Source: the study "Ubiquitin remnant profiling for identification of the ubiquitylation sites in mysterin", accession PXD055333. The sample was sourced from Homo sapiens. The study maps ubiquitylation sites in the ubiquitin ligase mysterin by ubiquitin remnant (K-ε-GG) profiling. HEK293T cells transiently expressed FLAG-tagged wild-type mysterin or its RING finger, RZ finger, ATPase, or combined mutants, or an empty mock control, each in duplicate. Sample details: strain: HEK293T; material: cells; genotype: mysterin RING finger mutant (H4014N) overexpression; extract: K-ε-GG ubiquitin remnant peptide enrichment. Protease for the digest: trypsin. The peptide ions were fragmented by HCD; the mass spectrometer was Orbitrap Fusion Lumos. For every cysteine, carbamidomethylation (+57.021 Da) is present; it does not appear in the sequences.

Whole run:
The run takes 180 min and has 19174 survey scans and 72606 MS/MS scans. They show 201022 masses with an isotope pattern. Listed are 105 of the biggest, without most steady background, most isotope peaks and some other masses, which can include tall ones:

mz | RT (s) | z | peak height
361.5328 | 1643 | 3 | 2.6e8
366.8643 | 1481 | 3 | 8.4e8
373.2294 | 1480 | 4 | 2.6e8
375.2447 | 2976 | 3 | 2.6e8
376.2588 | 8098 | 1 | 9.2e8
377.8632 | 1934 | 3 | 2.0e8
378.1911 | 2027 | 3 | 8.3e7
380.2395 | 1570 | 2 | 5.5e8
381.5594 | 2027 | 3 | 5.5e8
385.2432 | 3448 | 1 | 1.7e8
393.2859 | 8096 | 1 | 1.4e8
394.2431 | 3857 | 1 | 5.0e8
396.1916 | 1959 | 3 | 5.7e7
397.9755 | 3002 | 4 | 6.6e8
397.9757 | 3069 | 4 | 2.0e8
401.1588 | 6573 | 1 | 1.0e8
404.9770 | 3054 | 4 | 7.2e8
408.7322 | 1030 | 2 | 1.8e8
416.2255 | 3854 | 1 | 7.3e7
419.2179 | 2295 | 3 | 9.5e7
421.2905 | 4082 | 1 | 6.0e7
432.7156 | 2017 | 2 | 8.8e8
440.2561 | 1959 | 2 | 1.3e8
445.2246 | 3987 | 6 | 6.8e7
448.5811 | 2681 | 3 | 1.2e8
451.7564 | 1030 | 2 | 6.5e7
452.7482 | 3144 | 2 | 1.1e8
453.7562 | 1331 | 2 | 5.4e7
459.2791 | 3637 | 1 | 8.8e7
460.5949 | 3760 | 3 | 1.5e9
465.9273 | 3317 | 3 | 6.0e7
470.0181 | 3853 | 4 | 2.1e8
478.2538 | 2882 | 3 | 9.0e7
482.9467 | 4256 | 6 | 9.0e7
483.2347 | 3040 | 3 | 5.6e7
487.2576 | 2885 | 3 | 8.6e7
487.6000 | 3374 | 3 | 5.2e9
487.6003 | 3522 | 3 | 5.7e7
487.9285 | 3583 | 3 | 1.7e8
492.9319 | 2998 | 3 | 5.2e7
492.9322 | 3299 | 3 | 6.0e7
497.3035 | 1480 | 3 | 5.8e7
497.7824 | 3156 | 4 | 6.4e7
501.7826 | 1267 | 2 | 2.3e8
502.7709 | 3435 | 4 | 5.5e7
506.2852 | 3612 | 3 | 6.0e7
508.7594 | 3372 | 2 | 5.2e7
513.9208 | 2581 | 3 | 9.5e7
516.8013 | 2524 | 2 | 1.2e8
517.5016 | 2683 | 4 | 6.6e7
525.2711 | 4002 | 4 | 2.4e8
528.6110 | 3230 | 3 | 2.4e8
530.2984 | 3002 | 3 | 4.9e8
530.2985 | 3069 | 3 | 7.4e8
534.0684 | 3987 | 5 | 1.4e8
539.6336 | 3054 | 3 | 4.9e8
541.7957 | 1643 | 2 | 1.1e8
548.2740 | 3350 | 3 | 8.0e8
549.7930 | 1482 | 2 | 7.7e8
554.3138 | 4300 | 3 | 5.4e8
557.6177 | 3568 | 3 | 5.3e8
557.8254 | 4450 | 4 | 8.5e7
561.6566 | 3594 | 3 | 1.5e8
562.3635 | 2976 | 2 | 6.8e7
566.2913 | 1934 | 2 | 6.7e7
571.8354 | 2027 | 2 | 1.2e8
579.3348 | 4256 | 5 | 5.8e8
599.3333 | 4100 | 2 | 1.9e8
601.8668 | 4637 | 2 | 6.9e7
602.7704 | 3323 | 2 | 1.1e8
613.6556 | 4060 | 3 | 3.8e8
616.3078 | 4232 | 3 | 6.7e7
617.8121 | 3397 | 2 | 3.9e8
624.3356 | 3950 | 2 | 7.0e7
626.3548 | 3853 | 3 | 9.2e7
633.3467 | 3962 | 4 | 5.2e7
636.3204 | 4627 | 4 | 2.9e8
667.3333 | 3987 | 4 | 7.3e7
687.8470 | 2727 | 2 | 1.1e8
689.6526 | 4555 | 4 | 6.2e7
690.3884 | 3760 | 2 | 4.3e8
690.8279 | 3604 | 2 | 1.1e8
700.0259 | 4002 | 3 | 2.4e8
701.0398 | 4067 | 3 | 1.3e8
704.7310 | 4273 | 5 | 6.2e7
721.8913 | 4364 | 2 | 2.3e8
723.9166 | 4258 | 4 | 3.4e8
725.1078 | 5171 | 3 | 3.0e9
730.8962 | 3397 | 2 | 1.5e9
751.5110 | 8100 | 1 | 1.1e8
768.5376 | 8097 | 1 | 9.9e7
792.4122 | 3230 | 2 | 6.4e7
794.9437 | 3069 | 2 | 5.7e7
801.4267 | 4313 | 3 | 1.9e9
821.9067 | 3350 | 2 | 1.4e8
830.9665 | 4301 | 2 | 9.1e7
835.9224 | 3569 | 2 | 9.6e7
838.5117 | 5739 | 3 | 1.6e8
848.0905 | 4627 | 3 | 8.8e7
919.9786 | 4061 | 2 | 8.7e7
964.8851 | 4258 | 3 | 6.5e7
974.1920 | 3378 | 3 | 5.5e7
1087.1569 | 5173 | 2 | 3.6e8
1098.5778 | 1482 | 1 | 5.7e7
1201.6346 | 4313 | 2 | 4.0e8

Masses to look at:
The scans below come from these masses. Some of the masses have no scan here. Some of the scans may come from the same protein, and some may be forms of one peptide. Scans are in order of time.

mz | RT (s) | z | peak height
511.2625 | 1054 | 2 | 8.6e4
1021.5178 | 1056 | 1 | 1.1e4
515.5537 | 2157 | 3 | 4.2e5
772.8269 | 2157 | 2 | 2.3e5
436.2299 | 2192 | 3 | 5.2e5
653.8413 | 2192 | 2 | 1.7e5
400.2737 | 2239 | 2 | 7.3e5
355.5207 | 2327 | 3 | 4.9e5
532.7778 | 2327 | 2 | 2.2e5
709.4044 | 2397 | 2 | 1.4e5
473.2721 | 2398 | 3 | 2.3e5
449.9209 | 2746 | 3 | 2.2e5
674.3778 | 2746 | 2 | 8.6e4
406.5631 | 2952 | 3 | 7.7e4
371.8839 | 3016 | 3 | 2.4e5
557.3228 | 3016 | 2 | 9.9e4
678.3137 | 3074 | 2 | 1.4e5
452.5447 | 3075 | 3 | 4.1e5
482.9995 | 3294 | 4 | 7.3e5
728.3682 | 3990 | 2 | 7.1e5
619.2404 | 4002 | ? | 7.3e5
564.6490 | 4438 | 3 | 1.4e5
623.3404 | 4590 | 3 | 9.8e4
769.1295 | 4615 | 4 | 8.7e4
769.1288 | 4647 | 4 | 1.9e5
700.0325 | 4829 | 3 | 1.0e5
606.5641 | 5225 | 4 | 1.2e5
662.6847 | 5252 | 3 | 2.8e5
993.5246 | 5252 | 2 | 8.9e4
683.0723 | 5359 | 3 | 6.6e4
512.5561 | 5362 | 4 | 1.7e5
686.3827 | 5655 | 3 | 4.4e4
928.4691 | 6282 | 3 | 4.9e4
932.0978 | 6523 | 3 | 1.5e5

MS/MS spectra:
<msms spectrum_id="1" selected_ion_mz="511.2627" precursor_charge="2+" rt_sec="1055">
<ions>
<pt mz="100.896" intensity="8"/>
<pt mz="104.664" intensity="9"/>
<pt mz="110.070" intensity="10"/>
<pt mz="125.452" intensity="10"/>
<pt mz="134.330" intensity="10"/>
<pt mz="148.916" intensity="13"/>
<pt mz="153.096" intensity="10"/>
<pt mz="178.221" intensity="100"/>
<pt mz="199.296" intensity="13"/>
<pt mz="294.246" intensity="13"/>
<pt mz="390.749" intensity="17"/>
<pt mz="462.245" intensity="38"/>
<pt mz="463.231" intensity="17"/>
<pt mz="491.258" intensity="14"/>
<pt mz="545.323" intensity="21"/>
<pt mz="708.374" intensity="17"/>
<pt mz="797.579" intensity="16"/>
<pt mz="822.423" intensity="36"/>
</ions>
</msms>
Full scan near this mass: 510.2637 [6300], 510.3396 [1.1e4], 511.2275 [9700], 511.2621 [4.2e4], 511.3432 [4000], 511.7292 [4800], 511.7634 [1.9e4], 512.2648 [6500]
First choice: AQNYQK[GG]R (0.99)
What each peak is: y(3) = 545.323, y(4) = 708.374, y(5) = 822.423

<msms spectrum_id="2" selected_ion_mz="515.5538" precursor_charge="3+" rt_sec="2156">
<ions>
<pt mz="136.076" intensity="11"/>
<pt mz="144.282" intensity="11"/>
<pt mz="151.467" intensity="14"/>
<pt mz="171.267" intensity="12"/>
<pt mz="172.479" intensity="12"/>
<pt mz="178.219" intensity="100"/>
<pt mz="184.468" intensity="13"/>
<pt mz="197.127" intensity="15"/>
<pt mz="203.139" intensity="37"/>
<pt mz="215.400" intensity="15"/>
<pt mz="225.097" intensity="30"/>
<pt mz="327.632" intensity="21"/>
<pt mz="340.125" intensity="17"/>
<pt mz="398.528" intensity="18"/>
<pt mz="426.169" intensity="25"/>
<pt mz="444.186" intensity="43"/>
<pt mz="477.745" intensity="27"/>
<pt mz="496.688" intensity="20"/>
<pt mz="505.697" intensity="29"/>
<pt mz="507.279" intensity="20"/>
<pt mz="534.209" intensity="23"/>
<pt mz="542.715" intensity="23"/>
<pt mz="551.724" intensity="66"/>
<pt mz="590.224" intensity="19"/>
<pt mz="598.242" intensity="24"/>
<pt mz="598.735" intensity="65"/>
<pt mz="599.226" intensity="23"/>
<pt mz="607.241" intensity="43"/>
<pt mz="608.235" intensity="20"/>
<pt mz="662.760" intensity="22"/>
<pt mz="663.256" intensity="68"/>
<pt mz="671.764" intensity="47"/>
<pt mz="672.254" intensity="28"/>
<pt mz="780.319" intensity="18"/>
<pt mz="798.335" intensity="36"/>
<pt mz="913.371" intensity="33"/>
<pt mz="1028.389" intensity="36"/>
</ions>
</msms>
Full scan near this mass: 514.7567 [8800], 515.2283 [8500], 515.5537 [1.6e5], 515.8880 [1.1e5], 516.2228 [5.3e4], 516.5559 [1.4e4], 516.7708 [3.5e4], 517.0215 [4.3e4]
First choice: HSDSK[GG]EDDGQEIA (0.99)
What each peak is: y(2) = 203.139, b(2) = 225.097, b(3) = 340.125, b(8)-H2O++ = 505.697, b(9)-H2O++ = 534.209, b(10)-H2O++ = 598.242, b(10)-NH3++ = 598.735, b(10)++ = 607.241, b(11)-H2O++ = 662.760, b(11)-NH3++ = 663.256, b(11)++ = 671.764, b(6)-H2O = 780.319, b(6) = 798.335, b(7) = 913.371, b(8) = 1028.389

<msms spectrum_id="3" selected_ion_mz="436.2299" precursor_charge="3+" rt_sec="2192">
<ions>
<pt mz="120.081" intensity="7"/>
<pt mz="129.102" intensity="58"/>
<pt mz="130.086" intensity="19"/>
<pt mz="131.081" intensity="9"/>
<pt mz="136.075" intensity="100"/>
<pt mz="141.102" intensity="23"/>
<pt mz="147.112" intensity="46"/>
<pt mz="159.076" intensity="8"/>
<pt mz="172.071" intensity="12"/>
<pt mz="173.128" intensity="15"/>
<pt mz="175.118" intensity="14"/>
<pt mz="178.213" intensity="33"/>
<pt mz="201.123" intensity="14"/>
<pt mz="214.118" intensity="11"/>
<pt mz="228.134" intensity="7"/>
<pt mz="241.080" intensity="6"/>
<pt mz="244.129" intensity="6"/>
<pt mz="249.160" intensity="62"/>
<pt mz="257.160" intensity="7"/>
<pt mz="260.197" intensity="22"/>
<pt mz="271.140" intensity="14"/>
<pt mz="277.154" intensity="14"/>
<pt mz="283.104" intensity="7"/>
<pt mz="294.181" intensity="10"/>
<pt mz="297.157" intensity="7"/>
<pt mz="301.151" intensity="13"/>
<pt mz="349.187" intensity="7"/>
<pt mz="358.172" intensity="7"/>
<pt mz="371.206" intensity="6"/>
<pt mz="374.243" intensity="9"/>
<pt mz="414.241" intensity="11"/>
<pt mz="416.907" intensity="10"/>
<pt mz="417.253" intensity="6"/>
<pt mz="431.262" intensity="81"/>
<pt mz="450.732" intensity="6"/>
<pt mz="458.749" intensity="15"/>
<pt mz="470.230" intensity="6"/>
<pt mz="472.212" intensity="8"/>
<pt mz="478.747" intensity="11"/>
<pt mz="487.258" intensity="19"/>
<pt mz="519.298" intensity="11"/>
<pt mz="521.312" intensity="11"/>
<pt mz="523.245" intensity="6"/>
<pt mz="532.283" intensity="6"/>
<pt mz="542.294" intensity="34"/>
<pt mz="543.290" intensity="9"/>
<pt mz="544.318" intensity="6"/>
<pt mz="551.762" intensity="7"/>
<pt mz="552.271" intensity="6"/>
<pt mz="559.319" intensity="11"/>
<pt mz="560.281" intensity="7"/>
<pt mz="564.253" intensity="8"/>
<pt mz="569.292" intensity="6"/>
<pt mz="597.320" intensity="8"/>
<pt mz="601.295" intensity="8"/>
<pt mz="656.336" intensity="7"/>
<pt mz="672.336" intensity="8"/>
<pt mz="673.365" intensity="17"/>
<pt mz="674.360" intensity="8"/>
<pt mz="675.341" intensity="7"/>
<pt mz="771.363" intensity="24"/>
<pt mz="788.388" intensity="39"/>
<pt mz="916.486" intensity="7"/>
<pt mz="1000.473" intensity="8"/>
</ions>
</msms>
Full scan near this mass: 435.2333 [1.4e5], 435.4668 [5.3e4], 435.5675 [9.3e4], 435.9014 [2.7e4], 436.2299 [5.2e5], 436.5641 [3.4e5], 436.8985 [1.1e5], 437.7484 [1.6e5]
First choice: LYK[GG]DNQGNLK (0.99)
What each peak is: y(1)-H2O = 129.102, y(1)-NH3 = 130.086, imm. Y = 136.075, y(1) = 147.112, int(GN) = 172.071, int(NL) = 228.134, a(2) = 249.160, y(2) = 260.197, b(2) = 277.154, int(K[GG]D) = 358.172, y(3) = 374.243, y(4)-NH3 = 414.241, y(4) = 431.262, int(K[GG]DN) = 472.212, b(3) = 519.298, y(5)-NH3 = 542.294, y(5) = 559.319, y(6)-NH3 = 656.336, y(6) = 673.365, y(7)-NH3 = 771.363, y(7) = 788.388

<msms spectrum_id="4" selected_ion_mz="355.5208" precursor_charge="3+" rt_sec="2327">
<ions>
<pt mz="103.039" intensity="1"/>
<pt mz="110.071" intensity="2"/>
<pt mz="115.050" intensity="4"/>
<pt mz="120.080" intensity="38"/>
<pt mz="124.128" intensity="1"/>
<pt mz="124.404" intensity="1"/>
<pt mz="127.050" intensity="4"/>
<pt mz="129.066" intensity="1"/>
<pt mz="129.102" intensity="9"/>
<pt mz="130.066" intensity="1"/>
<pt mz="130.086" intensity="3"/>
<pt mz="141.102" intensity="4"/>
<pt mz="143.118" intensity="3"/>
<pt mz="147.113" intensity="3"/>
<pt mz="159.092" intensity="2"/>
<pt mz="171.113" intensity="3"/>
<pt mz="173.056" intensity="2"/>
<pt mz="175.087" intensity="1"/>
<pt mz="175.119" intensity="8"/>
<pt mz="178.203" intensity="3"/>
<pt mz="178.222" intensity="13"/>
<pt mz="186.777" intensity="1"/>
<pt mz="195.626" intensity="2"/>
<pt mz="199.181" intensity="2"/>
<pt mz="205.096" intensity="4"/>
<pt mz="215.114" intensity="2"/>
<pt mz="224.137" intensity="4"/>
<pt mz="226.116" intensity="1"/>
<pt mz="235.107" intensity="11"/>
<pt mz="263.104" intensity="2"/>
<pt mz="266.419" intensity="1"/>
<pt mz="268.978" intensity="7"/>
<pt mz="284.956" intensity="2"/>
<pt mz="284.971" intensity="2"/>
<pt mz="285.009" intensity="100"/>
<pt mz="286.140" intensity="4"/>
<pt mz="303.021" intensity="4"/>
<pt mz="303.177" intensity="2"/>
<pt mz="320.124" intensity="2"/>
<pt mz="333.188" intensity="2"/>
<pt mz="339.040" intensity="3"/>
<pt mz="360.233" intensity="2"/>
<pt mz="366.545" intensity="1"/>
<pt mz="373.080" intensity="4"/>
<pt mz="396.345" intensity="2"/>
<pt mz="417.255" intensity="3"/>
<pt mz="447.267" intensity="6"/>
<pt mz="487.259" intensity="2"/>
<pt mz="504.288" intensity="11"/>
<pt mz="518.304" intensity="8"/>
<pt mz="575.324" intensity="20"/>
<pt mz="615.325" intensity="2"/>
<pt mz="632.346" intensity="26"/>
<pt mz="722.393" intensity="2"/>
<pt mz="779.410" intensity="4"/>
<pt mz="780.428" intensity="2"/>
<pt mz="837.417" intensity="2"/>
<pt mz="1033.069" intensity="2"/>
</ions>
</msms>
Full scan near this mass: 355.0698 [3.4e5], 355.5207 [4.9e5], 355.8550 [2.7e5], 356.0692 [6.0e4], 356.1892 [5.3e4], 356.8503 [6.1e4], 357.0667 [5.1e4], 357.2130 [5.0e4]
First choice: LGDFGASK[GG]R (0.99)
What each peak is: imm. F = 120.080, a(2) = 143.118, b(2) = 171.113, y(1) = 175.119, b(3) = 286.140, int(GDF) = 320.124, y(2) = 417.255, y(3)-NH3 = 487.259, y(3) = 504.288, y(4) = 575.324, y(5)-NH3 = 615.325, y(5) = 632.346, y(6) = 779.410

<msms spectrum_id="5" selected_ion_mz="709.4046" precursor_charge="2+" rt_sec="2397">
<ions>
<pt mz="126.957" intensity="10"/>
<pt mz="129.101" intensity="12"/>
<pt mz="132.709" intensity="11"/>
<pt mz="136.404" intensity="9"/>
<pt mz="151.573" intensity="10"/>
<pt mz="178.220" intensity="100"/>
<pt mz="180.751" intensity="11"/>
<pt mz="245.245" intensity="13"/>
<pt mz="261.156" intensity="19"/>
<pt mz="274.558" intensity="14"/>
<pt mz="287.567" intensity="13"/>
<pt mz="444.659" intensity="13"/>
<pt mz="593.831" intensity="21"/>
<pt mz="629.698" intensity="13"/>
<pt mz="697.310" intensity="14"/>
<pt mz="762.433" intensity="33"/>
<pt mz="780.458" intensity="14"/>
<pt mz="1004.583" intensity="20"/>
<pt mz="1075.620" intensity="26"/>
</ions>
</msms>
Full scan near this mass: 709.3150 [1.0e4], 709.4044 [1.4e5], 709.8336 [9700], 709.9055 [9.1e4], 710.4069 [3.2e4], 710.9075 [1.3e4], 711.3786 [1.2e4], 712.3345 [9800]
First choice: LTQAK[GG]SSTLINK (0.90)
What each peak is: y(1)-H2O = 129.101, y(2) = 261.156, y(10)-NH3++ = 593.831, y(7) = 762.433, y(8) = 1004.583, y(9) = 1075.620

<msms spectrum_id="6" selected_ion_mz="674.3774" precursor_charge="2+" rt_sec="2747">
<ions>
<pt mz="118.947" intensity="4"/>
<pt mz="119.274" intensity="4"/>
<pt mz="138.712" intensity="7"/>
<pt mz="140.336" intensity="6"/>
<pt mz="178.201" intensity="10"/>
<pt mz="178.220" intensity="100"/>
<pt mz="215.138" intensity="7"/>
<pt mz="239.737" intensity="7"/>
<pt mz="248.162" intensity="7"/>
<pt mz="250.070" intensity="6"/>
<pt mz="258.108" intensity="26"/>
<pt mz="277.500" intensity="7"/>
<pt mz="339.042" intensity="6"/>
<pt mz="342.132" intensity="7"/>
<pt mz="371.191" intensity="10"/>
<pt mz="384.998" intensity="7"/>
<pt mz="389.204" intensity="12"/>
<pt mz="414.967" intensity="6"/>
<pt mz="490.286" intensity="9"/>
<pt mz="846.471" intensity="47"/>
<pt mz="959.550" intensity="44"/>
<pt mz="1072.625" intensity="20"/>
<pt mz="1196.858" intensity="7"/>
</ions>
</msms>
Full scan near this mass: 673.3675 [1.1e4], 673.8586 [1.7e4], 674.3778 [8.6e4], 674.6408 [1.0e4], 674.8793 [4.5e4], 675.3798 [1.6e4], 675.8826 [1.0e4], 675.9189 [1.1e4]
First choice: SSTLINK[GG]EITK (0.99)
What each peak is: int(TL) = 215.138, y(2) = 248.162, b(3)-H2O = 258.108, b(4)-H2O = 371.191, b(4) = 389.204, y(4) = 490.286, y(6) = 846.471, y(7) = 959.550, y(8) = 1072.625

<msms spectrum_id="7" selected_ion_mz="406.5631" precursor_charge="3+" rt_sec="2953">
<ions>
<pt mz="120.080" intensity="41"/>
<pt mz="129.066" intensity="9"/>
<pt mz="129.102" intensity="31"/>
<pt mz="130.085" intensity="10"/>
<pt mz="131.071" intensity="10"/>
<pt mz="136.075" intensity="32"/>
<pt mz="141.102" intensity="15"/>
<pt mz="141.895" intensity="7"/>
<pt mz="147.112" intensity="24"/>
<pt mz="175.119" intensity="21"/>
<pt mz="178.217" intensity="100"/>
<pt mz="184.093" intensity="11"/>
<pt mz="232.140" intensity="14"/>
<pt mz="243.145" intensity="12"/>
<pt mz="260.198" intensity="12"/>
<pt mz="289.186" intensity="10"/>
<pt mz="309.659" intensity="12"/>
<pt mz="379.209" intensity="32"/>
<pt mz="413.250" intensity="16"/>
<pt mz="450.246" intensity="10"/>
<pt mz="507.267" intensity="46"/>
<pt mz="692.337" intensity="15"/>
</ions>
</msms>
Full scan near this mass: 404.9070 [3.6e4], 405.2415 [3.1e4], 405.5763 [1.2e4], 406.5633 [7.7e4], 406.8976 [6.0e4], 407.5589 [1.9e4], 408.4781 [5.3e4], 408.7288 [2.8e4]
First choice: GK[GG]LLGQGAFGR (0.99)
What each peak is: imm. F = 120.080, int(GA) = 129.066, y(1) = 175.119, y(2) = 232.140, y(3) = 379.209, b(3) = 413.250, y(4) = 450.246, y(5) = 507.267

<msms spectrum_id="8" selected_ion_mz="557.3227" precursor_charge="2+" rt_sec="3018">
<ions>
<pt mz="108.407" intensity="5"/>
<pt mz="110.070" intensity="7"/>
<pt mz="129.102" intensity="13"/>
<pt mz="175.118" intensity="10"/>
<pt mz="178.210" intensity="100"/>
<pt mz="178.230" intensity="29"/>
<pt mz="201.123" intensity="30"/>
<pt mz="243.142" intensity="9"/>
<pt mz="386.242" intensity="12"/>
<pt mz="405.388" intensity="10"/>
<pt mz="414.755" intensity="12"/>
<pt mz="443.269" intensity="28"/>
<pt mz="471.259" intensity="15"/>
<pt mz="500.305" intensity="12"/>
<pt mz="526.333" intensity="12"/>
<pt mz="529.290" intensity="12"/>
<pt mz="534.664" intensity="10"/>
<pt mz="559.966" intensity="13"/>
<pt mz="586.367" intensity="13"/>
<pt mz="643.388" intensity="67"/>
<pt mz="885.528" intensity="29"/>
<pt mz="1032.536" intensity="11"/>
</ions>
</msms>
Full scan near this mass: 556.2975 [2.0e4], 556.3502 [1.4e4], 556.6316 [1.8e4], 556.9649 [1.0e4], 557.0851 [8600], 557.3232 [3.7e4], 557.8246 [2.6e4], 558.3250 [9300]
First choice: DIK[GG]GANILR (0.99)
What each peak is: y(1) = 175.118, a(2) = 201.123, y(7)++ = 443.269, b(3) = 471.259, y(5) = 586.367, y(6) = 643.388, y(7) = 885.528

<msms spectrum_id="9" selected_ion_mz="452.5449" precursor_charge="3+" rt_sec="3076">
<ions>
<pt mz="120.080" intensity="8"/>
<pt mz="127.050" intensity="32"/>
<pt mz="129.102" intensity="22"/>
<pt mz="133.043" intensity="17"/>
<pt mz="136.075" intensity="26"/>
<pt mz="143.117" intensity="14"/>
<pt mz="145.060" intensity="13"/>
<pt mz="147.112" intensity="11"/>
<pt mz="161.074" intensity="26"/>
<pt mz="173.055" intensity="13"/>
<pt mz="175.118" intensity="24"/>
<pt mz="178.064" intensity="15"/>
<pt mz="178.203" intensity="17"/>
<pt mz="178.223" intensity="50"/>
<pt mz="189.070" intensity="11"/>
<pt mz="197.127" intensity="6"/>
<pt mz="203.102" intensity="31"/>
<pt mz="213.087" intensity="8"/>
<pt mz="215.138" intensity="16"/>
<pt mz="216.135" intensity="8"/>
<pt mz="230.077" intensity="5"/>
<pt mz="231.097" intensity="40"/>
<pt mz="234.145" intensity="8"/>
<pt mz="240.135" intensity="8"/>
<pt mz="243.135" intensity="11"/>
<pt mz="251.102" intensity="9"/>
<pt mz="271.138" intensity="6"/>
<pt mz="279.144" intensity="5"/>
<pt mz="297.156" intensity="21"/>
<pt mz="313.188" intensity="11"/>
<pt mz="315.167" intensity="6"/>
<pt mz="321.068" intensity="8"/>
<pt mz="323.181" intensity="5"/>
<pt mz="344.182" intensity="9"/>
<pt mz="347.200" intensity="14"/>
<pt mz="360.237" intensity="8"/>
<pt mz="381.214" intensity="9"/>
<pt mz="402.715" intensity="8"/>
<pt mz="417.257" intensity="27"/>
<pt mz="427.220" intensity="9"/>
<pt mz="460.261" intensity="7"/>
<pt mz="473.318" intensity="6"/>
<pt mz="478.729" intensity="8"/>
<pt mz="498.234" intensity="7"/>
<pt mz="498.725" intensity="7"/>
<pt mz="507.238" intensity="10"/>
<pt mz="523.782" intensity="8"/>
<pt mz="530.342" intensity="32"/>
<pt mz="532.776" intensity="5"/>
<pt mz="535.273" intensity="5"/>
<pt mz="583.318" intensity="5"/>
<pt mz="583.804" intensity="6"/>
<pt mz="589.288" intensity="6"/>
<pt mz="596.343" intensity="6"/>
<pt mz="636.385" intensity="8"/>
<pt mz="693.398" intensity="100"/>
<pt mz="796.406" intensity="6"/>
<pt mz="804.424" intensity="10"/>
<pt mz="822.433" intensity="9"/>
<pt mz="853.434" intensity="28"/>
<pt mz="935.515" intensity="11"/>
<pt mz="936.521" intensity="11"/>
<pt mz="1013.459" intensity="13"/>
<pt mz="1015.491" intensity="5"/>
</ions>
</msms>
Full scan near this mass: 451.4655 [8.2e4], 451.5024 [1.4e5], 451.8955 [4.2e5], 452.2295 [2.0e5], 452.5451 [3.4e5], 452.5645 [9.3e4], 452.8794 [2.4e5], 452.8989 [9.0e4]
First choice: GDGLCCYLK[GG]R (0.99)
What each peak is: imm. C(cam) = 133.043, imm. Y = 136.075, a(2) = 145.060, b(2) = 173.055, y(1) = 175.118, b(3) = 230.077, y(4)++ = 347.200, y(2) = 417.257, y(5)++ = 427.220, y(6)-NH3++ = 498.725, y(6)++ = 507.238, y(3) = 530.342, y(4) = 693.398, y(5) = 853.434, y(6) = 1013.459
Looks chimeric with: GMTELEPSKFSK, 3+, precursor 451.90. Ions: y(1) = 147.112, b(2) = 189.070, y(2) = 234.145, y(3) = 381.214, y(5) = 596.343, y(7) = 822.433, y(8) = 935.515

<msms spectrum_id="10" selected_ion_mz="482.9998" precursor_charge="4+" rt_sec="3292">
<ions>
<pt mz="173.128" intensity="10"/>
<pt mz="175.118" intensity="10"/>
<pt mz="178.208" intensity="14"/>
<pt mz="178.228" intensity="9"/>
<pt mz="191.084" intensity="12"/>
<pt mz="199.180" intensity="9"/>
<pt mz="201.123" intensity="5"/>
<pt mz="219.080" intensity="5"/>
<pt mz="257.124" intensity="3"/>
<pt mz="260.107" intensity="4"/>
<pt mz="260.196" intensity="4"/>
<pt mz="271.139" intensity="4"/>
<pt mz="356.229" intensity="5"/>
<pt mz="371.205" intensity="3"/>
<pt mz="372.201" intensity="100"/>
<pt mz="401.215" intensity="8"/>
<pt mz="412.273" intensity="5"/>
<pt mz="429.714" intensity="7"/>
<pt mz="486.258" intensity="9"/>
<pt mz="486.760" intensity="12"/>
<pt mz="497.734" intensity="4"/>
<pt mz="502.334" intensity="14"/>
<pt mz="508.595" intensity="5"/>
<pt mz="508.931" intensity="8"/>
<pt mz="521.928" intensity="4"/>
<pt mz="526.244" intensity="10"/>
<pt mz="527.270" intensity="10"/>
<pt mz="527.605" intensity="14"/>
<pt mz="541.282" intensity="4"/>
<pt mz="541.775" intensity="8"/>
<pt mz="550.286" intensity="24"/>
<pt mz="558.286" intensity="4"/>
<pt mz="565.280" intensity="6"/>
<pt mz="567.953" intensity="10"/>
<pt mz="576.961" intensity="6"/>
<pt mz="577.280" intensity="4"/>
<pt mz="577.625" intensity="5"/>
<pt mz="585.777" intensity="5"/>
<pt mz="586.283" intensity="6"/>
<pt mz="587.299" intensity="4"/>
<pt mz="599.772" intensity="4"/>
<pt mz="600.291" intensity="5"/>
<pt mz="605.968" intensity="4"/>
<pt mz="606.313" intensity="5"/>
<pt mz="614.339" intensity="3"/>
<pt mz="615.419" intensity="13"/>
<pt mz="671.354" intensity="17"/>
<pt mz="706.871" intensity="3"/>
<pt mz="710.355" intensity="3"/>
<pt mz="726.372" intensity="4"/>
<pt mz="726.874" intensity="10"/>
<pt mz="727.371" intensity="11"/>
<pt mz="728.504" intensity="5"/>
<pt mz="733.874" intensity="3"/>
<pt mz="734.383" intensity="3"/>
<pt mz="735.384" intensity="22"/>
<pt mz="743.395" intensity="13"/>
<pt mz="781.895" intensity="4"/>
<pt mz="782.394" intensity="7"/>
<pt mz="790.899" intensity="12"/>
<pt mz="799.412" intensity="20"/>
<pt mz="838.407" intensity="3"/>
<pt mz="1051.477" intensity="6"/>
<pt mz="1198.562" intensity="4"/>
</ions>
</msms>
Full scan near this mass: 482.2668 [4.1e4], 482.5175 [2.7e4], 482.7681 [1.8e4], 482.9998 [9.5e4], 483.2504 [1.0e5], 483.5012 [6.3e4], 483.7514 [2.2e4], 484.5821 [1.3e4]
First choice: LSMQQK[GG]QLDWRPER (0.99)
What each peak is: a(2) = 173.128, y(1) = 175.118, int(SM-CO) = 191.084, b(2) = 201.123, int(SM) = 219.080, int(QQ) = 257.124, int(MQ) = 260.107, int(QK[GG]) = 371.205, y(5)++ = 372.201, y(3) = 401.215, y(6)++ = 429.714, y(7)++ = 486.258, y(8)-H2O++ = 541.282, y(8)-NH3++ = 541.775, y(8)++ = 550.286, y(12)+++ = 576.961, y(13)+++ = 605.968, y(9)++ = 671.354, y(5)-NH3 = 726.372, y(10)-NH3++ = 726.874, y(10)-NH3++ 13C = 727.371, y(10)++ = 735.384, y(5) = 743.395, y(11)-NH3++ = 790.899, y(11)++ = 799.412

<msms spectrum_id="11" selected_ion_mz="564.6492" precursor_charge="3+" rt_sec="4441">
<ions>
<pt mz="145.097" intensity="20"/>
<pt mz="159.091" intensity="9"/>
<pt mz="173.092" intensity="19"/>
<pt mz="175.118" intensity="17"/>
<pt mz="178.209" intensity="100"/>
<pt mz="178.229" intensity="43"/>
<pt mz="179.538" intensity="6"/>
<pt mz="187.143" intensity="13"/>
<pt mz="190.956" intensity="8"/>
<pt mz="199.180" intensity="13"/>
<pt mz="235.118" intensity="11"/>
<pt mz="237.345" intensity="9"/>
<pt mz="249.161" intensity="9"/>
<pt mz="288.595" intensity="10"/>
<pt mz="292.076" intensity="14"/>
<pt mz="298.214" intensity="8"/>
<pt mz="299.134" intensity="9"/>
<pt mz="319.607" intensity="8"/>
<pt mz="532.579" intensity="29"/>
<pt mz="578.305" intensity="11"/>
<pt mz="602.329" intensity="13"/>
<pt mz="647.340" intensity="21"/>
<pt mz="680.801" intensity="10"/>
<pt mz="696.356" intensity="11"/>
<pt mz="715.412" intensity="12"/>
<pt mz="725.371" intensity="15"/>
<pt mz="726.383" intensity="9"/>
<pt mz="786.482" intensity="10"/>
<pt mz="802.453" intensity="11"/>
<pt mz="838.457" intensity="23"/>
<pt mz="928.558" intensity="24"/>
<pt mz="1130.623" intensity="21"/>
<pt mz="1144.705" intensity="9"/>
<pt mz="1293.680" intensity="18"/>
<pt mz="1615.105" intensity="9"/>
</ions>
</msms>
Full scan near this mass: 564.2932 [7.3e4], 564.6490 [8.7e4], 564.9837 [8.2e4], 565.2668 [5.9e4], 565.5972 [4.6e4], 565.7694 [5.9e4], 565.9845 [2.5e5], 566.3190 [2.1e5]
First choice: TALIYSDGLK[GG]EVLR (0.90)
What each peak is: a(2) = 145.097, b(2) = 173.092, y(1) = 175.118, int(ALI) = 298.214, y(10)++ = 647.340, y(7) = 928.558, y(9) = 1130.623, y(10) = 1293.680

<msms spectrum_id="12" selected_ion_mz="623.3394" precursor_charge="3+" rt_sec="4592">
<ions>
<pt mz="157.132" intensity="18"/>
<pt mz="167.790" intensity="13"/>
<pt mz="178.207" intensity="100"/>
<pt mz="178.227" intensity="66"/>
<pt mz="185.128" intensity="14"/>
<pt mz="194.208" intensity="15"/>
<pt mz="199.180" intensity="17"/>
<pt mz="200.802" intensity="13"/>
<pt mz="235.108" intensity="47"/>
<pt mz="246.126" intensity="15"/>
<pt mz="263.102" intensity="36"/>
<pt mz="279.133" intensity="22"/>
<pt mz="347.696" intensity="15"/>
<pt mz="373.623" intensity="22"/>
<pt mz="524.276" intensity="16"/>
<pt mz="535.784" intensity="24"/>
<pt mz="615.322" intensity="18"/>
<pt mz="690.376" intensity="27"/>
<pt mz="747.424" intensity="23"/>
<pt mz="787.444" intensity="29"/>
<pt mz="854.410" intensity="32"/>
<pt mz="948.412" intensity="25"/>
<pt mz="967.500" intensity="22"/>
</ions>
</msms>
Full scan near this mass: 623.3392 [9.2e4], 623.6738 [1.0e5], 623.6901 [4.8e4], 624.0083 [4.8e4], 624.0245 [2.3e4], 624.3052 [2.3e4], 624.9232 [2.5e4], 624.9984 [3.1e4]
First choice: DFLLAK[GG]VINAENAAHK (0.90)
What each peak is: a(2) = 235.108, b(2) = 263.102, y(12)++ = 690.376, y(8) = 854.410, y(9) = 967.500

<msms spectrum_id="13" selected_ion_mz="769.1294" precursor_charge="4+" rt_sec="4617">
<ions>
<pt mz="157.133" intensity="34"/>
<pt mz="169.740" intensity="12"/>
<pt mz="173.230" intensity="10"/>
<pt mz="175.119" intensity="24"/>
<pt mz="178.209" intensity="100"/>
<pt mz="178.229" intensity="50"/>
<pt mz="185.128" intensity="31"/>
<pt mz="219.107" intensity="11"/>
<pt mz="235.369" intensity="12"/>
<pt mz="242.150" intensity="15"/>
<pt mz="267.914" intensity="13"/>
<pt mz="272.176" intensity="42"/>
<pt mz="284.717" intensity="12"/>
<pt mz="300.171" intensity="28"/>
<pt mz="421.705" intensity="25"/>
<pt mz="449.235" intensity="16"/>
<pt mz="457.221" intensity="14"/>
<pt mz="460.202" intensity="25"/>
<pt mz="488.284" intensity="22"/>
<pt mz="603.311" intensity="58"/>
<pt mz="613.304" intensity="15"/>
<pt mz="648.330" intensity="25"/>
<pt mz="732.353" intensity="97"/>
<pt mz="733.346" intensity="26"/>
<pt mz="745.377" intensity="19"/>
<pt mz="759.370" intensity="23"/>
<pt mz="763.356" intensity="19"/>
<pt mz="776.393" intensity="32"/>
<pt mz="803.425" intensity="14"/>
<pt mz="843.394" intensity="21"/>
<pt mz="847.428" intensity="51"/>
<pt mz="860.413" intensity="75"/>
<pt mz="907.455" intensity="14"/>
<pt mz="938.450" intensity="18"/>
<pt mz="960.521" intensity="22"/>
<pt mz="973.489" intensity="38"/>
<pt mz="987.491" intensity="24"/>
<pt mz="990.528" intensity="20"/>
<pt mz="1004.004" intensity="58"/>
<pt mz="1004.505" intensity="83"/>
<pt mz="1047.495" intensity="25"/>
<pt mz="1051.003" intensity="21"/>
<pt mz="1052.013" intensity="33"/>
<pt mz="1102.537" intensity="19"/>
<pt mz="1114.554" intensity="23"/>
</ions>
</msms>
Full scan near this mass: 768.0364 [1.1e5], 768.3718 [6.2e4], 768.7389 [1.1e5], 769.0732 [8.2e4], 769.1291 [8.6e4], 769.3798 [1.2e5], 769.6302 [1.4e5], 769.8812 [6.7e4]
First choice: WLCPSTKPGEK[GG]PSELFELQEDEALR (0.50); alternatively WLCPSTK[GG]PGEKPSELFELQEDEALR (0.40)
What each peak is, taking the likeliest candidate: y(1) = 175.119, a(2) = 272.176, b(2) = 300.171, y(7)-H2O++ = 421.705, b(3) = 460.202, y(4) = 488.284, y(5) = 603.311, y(6) = 732.353, y(7)-NH3 = 843.394, y(7) = 860.413, y(8) = 973.489, b(17)++ = 1051.003, y(9) = 1102.537

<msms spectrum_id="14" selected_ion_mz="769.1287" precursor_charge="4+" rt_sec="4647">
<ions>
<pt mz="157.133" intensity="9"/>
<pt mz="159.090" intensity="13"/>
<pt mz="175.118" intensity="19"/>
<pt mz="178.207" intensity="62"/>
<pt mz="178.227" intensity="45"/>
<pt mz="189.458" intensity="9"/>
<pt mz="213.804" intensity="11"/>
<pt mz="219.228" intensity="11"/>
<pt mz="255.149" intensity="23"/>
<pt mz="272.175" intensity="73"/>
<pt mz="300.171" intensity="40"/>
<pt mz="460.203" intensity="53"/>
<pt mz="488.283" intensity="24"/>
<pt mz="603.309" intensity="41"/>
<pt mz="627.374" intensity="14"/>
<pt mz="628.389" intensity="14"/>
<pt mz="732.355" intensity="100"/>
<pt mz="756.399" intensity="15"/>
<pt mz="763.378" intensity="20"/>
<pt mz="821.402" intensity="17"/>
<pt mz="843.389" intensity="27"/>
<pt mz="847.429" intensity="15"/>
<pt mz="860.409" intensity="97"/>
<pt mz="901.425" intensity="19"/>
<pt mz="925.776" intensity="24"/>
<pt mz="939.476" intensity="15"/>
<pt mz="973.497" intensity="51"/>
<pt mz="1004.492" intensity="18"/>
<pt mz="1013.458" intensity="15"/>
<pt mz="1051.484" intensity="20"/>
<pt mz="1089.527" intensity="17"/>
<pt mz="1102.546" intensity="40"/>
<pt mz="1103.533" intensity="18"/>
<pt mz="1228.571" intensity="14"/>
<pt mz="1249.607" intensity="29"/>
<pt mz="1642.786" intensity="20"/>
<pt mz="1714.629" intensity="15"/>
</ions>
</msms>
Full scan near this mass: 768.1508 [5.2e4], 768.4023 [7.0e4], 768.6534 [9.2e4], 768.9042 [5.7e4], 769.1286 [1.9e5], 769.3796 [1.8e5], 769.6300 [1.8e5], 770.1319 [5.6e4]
First choice: WLCPSTKPGEK[GG]PSELFELQEDEALR (0.50); alternatively WLCPSTK[GG]PGEKPSELFELQEDEALR (0.40)
What each peak is, taking the likeliest candidate: imm. W = 159.090, y(1) = 175.118, a(2) = 272.175, b(2) = 300.171, b(3) = 460.203, y(4) = 488.283, y(5) = 603.309, y(6) = 732.355, y(7)-NH3 = 843.389, y(7) = 860.409, y(8) = 973.497, y(9) = 1102.546, y(10) = 1249.607

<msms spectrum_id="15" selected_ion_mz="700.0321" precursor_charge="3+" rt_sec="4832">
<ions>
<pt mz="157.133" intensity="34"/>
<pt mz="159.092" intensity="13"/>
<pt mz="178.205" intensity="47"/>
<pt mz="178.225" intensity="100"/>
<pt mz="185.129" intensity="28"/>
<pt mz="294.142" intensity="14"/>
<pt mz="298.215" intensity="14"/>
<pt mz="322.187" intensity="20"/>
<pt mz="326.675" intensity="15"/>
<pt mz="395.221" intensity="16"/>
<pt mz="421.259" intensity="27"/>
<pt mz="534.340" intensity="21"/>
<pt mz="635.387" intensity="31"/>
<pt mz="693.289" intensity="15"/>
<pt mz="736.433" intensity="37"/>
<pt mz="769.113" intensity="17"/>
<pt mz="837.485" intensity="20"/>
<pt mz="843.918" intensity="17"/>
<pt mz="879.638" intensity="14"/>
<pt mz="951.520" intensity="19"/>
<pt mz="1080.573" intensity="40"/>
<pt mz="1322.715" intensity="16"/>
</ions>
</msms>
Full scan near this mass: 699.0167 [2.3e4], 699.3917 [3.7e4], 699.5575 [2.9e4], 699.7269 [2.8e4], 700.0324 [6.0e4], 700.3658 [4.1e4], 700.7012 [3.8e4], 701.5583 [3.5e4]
First choice: LALSDFEK[GG]ENTTTIVFR (0.99)
What each peak is: a(2) = 157.133, b(2) = 185.129, b(3) = 298.215, y(2) = 322.187, y(3) = 421.259, y(4) = 534.340, y(5) = 635.387, y(6) = 736.433, y(7) = 837.485, y(8) = 951.520, y(9) = 1080.573, y(10) = 1322.715

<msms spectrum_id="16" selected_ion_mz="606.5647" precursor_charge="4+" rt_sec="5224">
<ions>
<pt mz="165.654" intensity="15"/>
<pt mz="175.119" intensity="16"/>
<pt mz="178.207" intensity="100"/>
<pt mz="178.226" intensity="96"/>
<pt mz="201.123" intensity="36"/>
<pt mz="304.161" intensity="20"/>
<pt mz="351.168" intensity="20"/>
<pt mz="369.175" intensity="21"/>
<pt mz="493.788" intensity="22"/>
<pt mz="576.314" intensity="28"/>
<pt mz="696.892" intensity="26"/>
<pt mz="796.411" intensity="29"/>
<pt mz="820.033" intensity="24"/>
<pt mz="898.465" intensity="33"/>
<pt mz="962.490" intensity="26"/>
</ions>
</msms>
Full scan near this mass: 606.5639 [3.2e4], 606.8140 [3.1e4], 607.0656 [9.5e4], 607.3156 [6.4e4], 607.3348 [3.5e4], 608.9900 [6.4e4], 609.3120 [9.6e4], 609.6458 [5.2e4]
First choice: EVSALECEIQLLK[GG]NLQHER (0.90)
What each peak is: y(1) = 175.119, a(2) = 201.123, y(2) = 304.161, b(4)-H2O = 369.175, y(8)++ = 576.314, y(10)++ = 696.892, y(6) = 796.411, y(14)++ = 962.490

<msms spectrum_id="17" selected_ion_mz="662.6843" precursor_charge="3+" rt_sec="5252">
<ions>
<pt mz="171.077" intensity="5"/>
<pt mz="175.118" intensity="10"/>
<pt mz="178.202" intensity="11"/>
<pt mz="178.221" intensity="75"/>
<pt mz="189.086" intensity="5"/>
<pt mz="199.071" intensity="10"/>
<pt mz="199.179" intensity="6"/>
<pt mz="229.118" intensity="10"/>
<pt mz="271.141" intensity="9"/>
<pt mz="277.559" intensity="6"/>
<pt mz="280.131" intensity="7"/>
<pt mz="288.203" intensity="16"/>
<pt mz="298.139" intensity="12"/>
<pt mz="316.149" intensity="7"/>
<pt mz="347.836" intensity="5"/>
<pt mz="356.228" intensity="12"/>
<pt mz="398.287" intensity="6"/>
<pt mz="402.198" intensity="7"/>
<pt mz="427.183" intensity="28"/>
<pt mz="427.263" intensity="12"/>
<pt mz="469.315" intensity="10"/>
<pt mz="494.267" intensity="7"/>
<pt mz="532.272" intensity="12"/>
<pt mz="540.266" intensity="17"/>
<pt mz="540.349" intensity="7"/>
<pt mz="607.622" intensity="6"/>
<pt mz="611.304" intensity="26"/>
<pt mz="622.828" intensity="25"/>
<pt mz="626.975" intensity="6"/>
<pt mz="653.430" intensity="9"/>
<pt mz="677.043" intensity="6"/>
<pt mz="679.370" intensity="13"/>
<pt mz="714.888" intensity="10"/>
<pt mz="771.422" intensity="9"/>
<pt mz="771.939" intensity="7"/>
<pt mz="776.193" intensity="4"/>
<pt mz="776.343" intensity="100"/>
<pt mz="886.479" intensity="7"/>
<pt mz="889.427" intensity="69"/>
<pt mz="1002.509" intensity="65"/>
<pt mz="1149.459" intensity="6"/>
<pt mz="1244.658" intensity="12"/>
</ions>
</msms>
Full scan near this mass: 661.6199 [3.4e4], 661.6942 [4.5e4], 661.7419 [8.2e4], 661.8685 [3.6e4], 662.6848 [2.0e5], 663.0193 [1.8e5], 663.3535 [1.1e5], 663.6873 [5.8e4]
First choice: ESVELALK[GG]LLDEDEIR (0.99)
What each peak is: y(1) = 175.118, a(2) = 189.086, b(2)-H2O = 199.071, int(VE) = 229.118, y(2) = 288.203, b(3)-H2O = 298.139, b(3) = 316.149, int(LK[GG]) = 356.228, b(4)-H2O = 427.183, int(ALK[GG]) = 427.263, int(LK[GG]L) = 469.315, y(4) = 532.272, b(5)-H2O = 540.266, int(LALK[GG]) = 540.349, b(6)-H2O = 611.304, y(9)++ = 622.828, y(10)++ = 679.370, y(11)++ = 714.888, y(12)++ = 771.422, y(6) = 776.343, y(7) = 889.427, y(8) = 1002.509, y(9) = 1244.658

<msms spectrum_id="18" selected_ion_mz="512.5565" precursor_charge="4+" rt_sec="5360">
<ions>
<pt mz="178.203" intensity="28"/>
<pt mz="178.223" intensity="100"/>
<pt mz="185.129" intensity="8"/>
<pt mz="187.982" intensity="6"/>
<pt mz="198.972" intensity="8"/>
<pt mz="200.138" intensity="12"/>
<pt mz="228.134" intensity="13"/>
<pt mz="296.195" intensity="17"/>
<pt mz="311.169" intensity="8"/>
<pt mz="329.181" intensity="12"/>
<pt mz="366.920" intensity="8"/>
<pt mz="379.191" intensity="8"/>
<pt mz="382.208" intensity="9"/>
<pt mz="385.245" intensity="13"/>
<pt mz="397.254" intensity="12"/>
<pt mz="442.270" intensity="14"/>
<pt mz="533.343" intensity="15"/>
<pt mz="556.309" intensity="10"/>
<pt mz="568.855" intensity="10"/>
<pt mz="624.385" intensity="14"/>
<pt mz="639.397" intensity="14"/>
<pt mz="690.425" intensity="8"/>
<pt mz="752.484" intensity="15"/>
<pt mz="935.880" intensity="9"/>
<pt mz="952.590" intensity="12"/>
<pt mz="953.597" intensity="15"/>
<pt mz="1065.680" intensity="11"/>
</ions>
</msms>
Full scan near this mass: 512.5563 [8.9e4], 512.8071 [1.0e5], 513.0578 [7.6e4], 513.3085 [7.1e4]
First choice: ITNININQALSILK[GG]HLK (0.98)
What each peak is: b(3)-H2O = 311.169, b(3) = 329.181, int(ALSI) = 385.245, y(3) = 397.254, b(4) = 442.270, y(8)++ = 533.343, b(5) = 556.309, y(9)++ = 568.855, y(10)-NH3++ = 624.385, y(4) = 639.397, y(5) = 752.484, y(7) = 952.590, y(7) 13C = 953.597, y(8) = 1065.680

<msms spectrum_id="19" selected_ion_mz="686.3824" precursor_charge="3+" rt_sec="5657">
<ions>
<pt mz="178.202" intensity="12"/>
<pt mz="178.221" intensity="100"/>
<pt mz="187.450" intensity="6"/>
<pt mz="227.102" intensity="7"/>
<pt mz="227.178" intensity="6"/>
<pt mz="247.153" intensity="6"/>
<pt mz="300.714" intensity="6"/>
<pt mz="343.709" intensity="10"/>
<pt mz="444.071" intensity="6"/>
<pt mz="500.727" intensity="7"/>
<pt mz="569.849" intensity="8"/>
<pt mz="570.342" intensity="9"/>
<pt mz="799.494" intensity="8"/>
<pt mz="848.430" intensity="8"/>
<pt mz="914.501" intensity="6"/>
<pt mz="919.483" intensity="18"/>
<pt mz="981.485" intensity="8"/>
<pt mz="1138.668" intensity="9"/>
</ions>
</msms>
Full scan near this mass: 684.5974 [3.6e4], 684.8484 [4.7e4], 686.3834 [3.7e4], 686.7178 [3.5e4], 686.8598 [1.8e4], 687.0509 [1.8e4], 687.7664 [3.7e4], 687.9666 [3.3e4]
First choice: MFDK[GG]VLAPELIPSILEK (0.90)
What each peak is: y(6)++ = 343.709, y(10)++ = 569.849, y(7) = 799.494, b(6) = 848.430, b(7) = 919.483, y(10) = 1138.668

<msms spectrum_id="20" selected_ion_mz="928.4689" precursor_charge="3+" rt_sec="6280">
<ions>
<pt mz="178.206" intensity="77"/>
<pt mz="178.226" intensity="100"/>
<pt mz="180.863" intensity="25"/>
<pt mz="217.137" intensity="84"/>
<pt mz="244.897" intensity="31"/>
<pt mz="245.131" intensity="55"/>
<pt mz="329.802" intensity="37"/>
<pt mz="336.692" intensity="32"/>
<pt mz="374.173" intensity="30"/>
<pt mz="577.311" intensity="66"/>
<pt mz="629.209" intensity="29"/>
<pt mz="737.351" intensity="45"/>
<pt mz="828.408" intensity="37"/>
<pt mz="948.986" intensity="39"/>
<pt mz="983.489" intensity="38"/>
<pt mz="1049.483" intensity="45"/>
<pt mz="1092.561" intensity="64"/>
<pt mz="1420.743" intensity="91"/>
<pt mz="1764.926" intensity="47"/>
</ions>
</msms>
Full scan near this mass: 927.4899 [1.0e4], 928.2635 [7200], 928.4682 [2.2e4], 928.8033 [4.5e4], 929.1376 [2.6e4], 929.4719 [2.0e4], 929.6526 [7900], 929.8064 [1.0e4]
First choice: MLESLLNSMSASVSLQK[GG]LCPWFK (0.90)
What each peak is: a(2) = 217.137, b(2) = 245.131, b(3) = 374.173, y(4) = 577.311, y(7) = 1092.561, y(10) = 1420.743

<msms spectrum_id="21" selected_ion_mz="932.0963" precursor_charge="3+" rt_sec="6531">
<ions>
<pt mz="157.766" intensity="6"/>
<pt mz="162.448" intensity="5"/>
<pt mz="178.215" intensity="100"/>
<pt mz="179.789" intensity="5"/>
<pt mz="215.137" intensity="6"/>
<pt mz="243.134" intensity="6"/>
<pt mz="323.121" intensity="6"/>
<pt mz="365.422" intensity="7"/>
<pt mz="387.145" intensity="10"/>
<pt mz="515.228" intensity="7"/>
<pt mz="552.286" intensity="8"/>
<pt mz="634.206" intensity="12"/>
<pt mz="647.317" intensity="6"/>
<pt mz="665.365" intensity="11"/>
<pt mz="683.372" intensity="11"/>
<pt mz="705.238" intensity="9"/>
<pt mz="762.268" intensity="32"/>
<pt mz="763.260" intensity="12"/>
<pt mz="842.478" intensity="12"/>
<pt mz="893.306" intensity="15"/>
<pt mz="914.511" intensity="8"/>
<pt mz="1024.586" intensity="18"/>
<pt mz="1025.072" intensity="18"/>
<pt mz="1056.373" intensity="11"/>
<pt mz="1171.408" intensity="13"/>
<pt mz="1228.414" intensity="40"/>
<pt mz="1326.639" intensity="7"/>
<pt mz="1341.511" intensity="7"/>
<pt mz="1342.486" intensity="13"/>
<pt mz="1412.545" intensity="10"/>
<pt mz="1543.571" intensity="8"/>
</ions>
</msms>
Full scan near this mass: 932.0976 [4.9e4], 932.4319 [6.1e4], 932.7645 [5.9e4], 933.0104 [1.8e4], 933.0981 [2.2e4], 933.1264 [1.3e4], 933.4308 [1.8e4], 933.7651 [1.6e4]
First choice: unknown

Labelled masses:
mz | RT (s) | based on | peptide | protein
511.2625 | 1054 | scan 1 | AQNYQK[GG]R | OGFR
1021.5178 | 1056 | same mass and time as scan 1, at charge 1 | AQNYQK[GG]R | OGFR
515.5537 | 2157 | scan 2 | HSDSK[GG]EDDGQEIA | CD276
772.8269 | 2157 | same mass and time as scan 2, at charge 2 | HSDSK[GG]EDDGQEIA | CD276
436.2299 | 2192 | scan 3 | LYK[GG]DNQGNLK | HTATSF1
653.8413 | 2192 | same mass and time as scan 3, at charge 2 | LYK[GG]DNQGNLK | HTATSF1
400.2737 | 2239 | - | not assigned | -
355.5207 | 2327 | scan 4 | LGDFGASK[GG]R | MAP3K3 (or a close relative)
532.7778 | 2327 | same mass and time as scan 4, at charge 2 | LGDFGASK[GG]R | MAP3K3 (or a close relative)
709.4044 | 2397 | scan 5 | LTQAK[GG]SSTLINK | KNTC1
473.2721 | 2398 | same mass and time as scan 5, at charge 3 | LTQAK[GG]SSTLINK | KNTC1
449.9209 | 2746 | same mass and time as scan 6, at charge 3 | SSTLINK[GG]EITK | KNTC1
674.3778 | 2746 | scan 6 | SSTLINK[GG]EITK | KNTC1
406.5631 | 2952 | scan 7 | GK[GG]LLGQGAFGR | MAP3K3 (or a close relative)
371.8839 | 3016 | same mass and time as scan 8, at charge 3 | DIK[GG]GANILR | MAP3K3 (or a close relative)
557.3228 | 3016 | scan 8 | DIK[GG]GANILR | MAP3K3 (or a close relative)
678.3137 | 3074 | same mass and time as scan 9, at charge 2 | GDGLCCYLK[GG]R | HTATSF1
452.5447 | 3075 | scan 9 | GDGLCCYLK[GG]R | HTATSF1
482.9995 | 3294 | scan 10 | LSMQQK[GG]QLDWRPER | HTATSF1
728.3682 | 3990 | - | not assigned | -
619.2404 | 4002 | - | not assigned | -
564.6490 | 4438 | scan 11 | TALIYSDGLK[GG]EVLR | KNTC1
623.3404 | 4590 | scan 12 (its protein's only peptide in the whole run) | DFLLAK[GG]VINAENAAHK | SIPA1L1 (or a close relative) (rests on one peptide)
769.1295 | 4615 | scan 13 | WLCPSTKPGEK[GG]PSELFELQEDEALR (site uncertain) | KNTC1
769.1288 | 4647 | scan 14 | WLCPSTKPGEK[GG]PSELFELQEDEALR (site uncertain) | KNTC1
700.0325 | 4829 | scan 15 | LALSDFEK[GG]ENTTTIVFR | KNTC1
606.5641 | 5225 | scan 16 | EVSALECEIQLLK[GG]NLQHER | MAP3K3
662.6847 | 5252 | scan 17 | ESVELALK[GG]LLDEDEIR | HTATSF1
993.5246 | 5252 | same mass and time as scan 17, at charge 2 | ESVELALK[GG]LLDEDEIR | HTATSF1
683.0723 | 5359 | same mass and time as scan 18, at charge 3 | ITNININQALSILK[GG]HLK | KNTC1
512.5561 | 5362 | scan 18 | ITNININQALSILK[GG]HLK | KNTC1
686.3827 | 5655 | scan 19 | MFDK[GG]VLAPELIPSILEK | KNTC1
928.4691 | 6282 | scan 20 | MLESLLNSMSASVSLQK[GG]LCPWFK | KNTC1
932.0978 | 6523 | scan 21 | not assigned | -

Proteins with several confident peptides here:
- Scans 3, 9, 10 and 17: 4 peptides of 17S U2 SnRNP complex component HTATSF1 (HTATSF1, O43719). These scans cover residues 172-207 and 240-253 of its 755 residues.
- Scans 4, 7, 8 and 16: 4 peptides of Mitogen-activated protein kinase kinase kinase 3 (MAP3K3, Q99759). These scans cover residues 365-375, 405-423, 489-497 and 505-513 of its 626 residues. 3 of the peptides could also come from a close relative.
- Scans 5, 6, 11, 13, 14, 15, 18, 19 and 20: 8 peptides of Kinetochore-associated protein 1 (KNTC1, P50748). These scans cover residues 504-517, 583-605, 706-739, 1544-1560, 1654-1669 and 1823-1847 of its 2209 residues.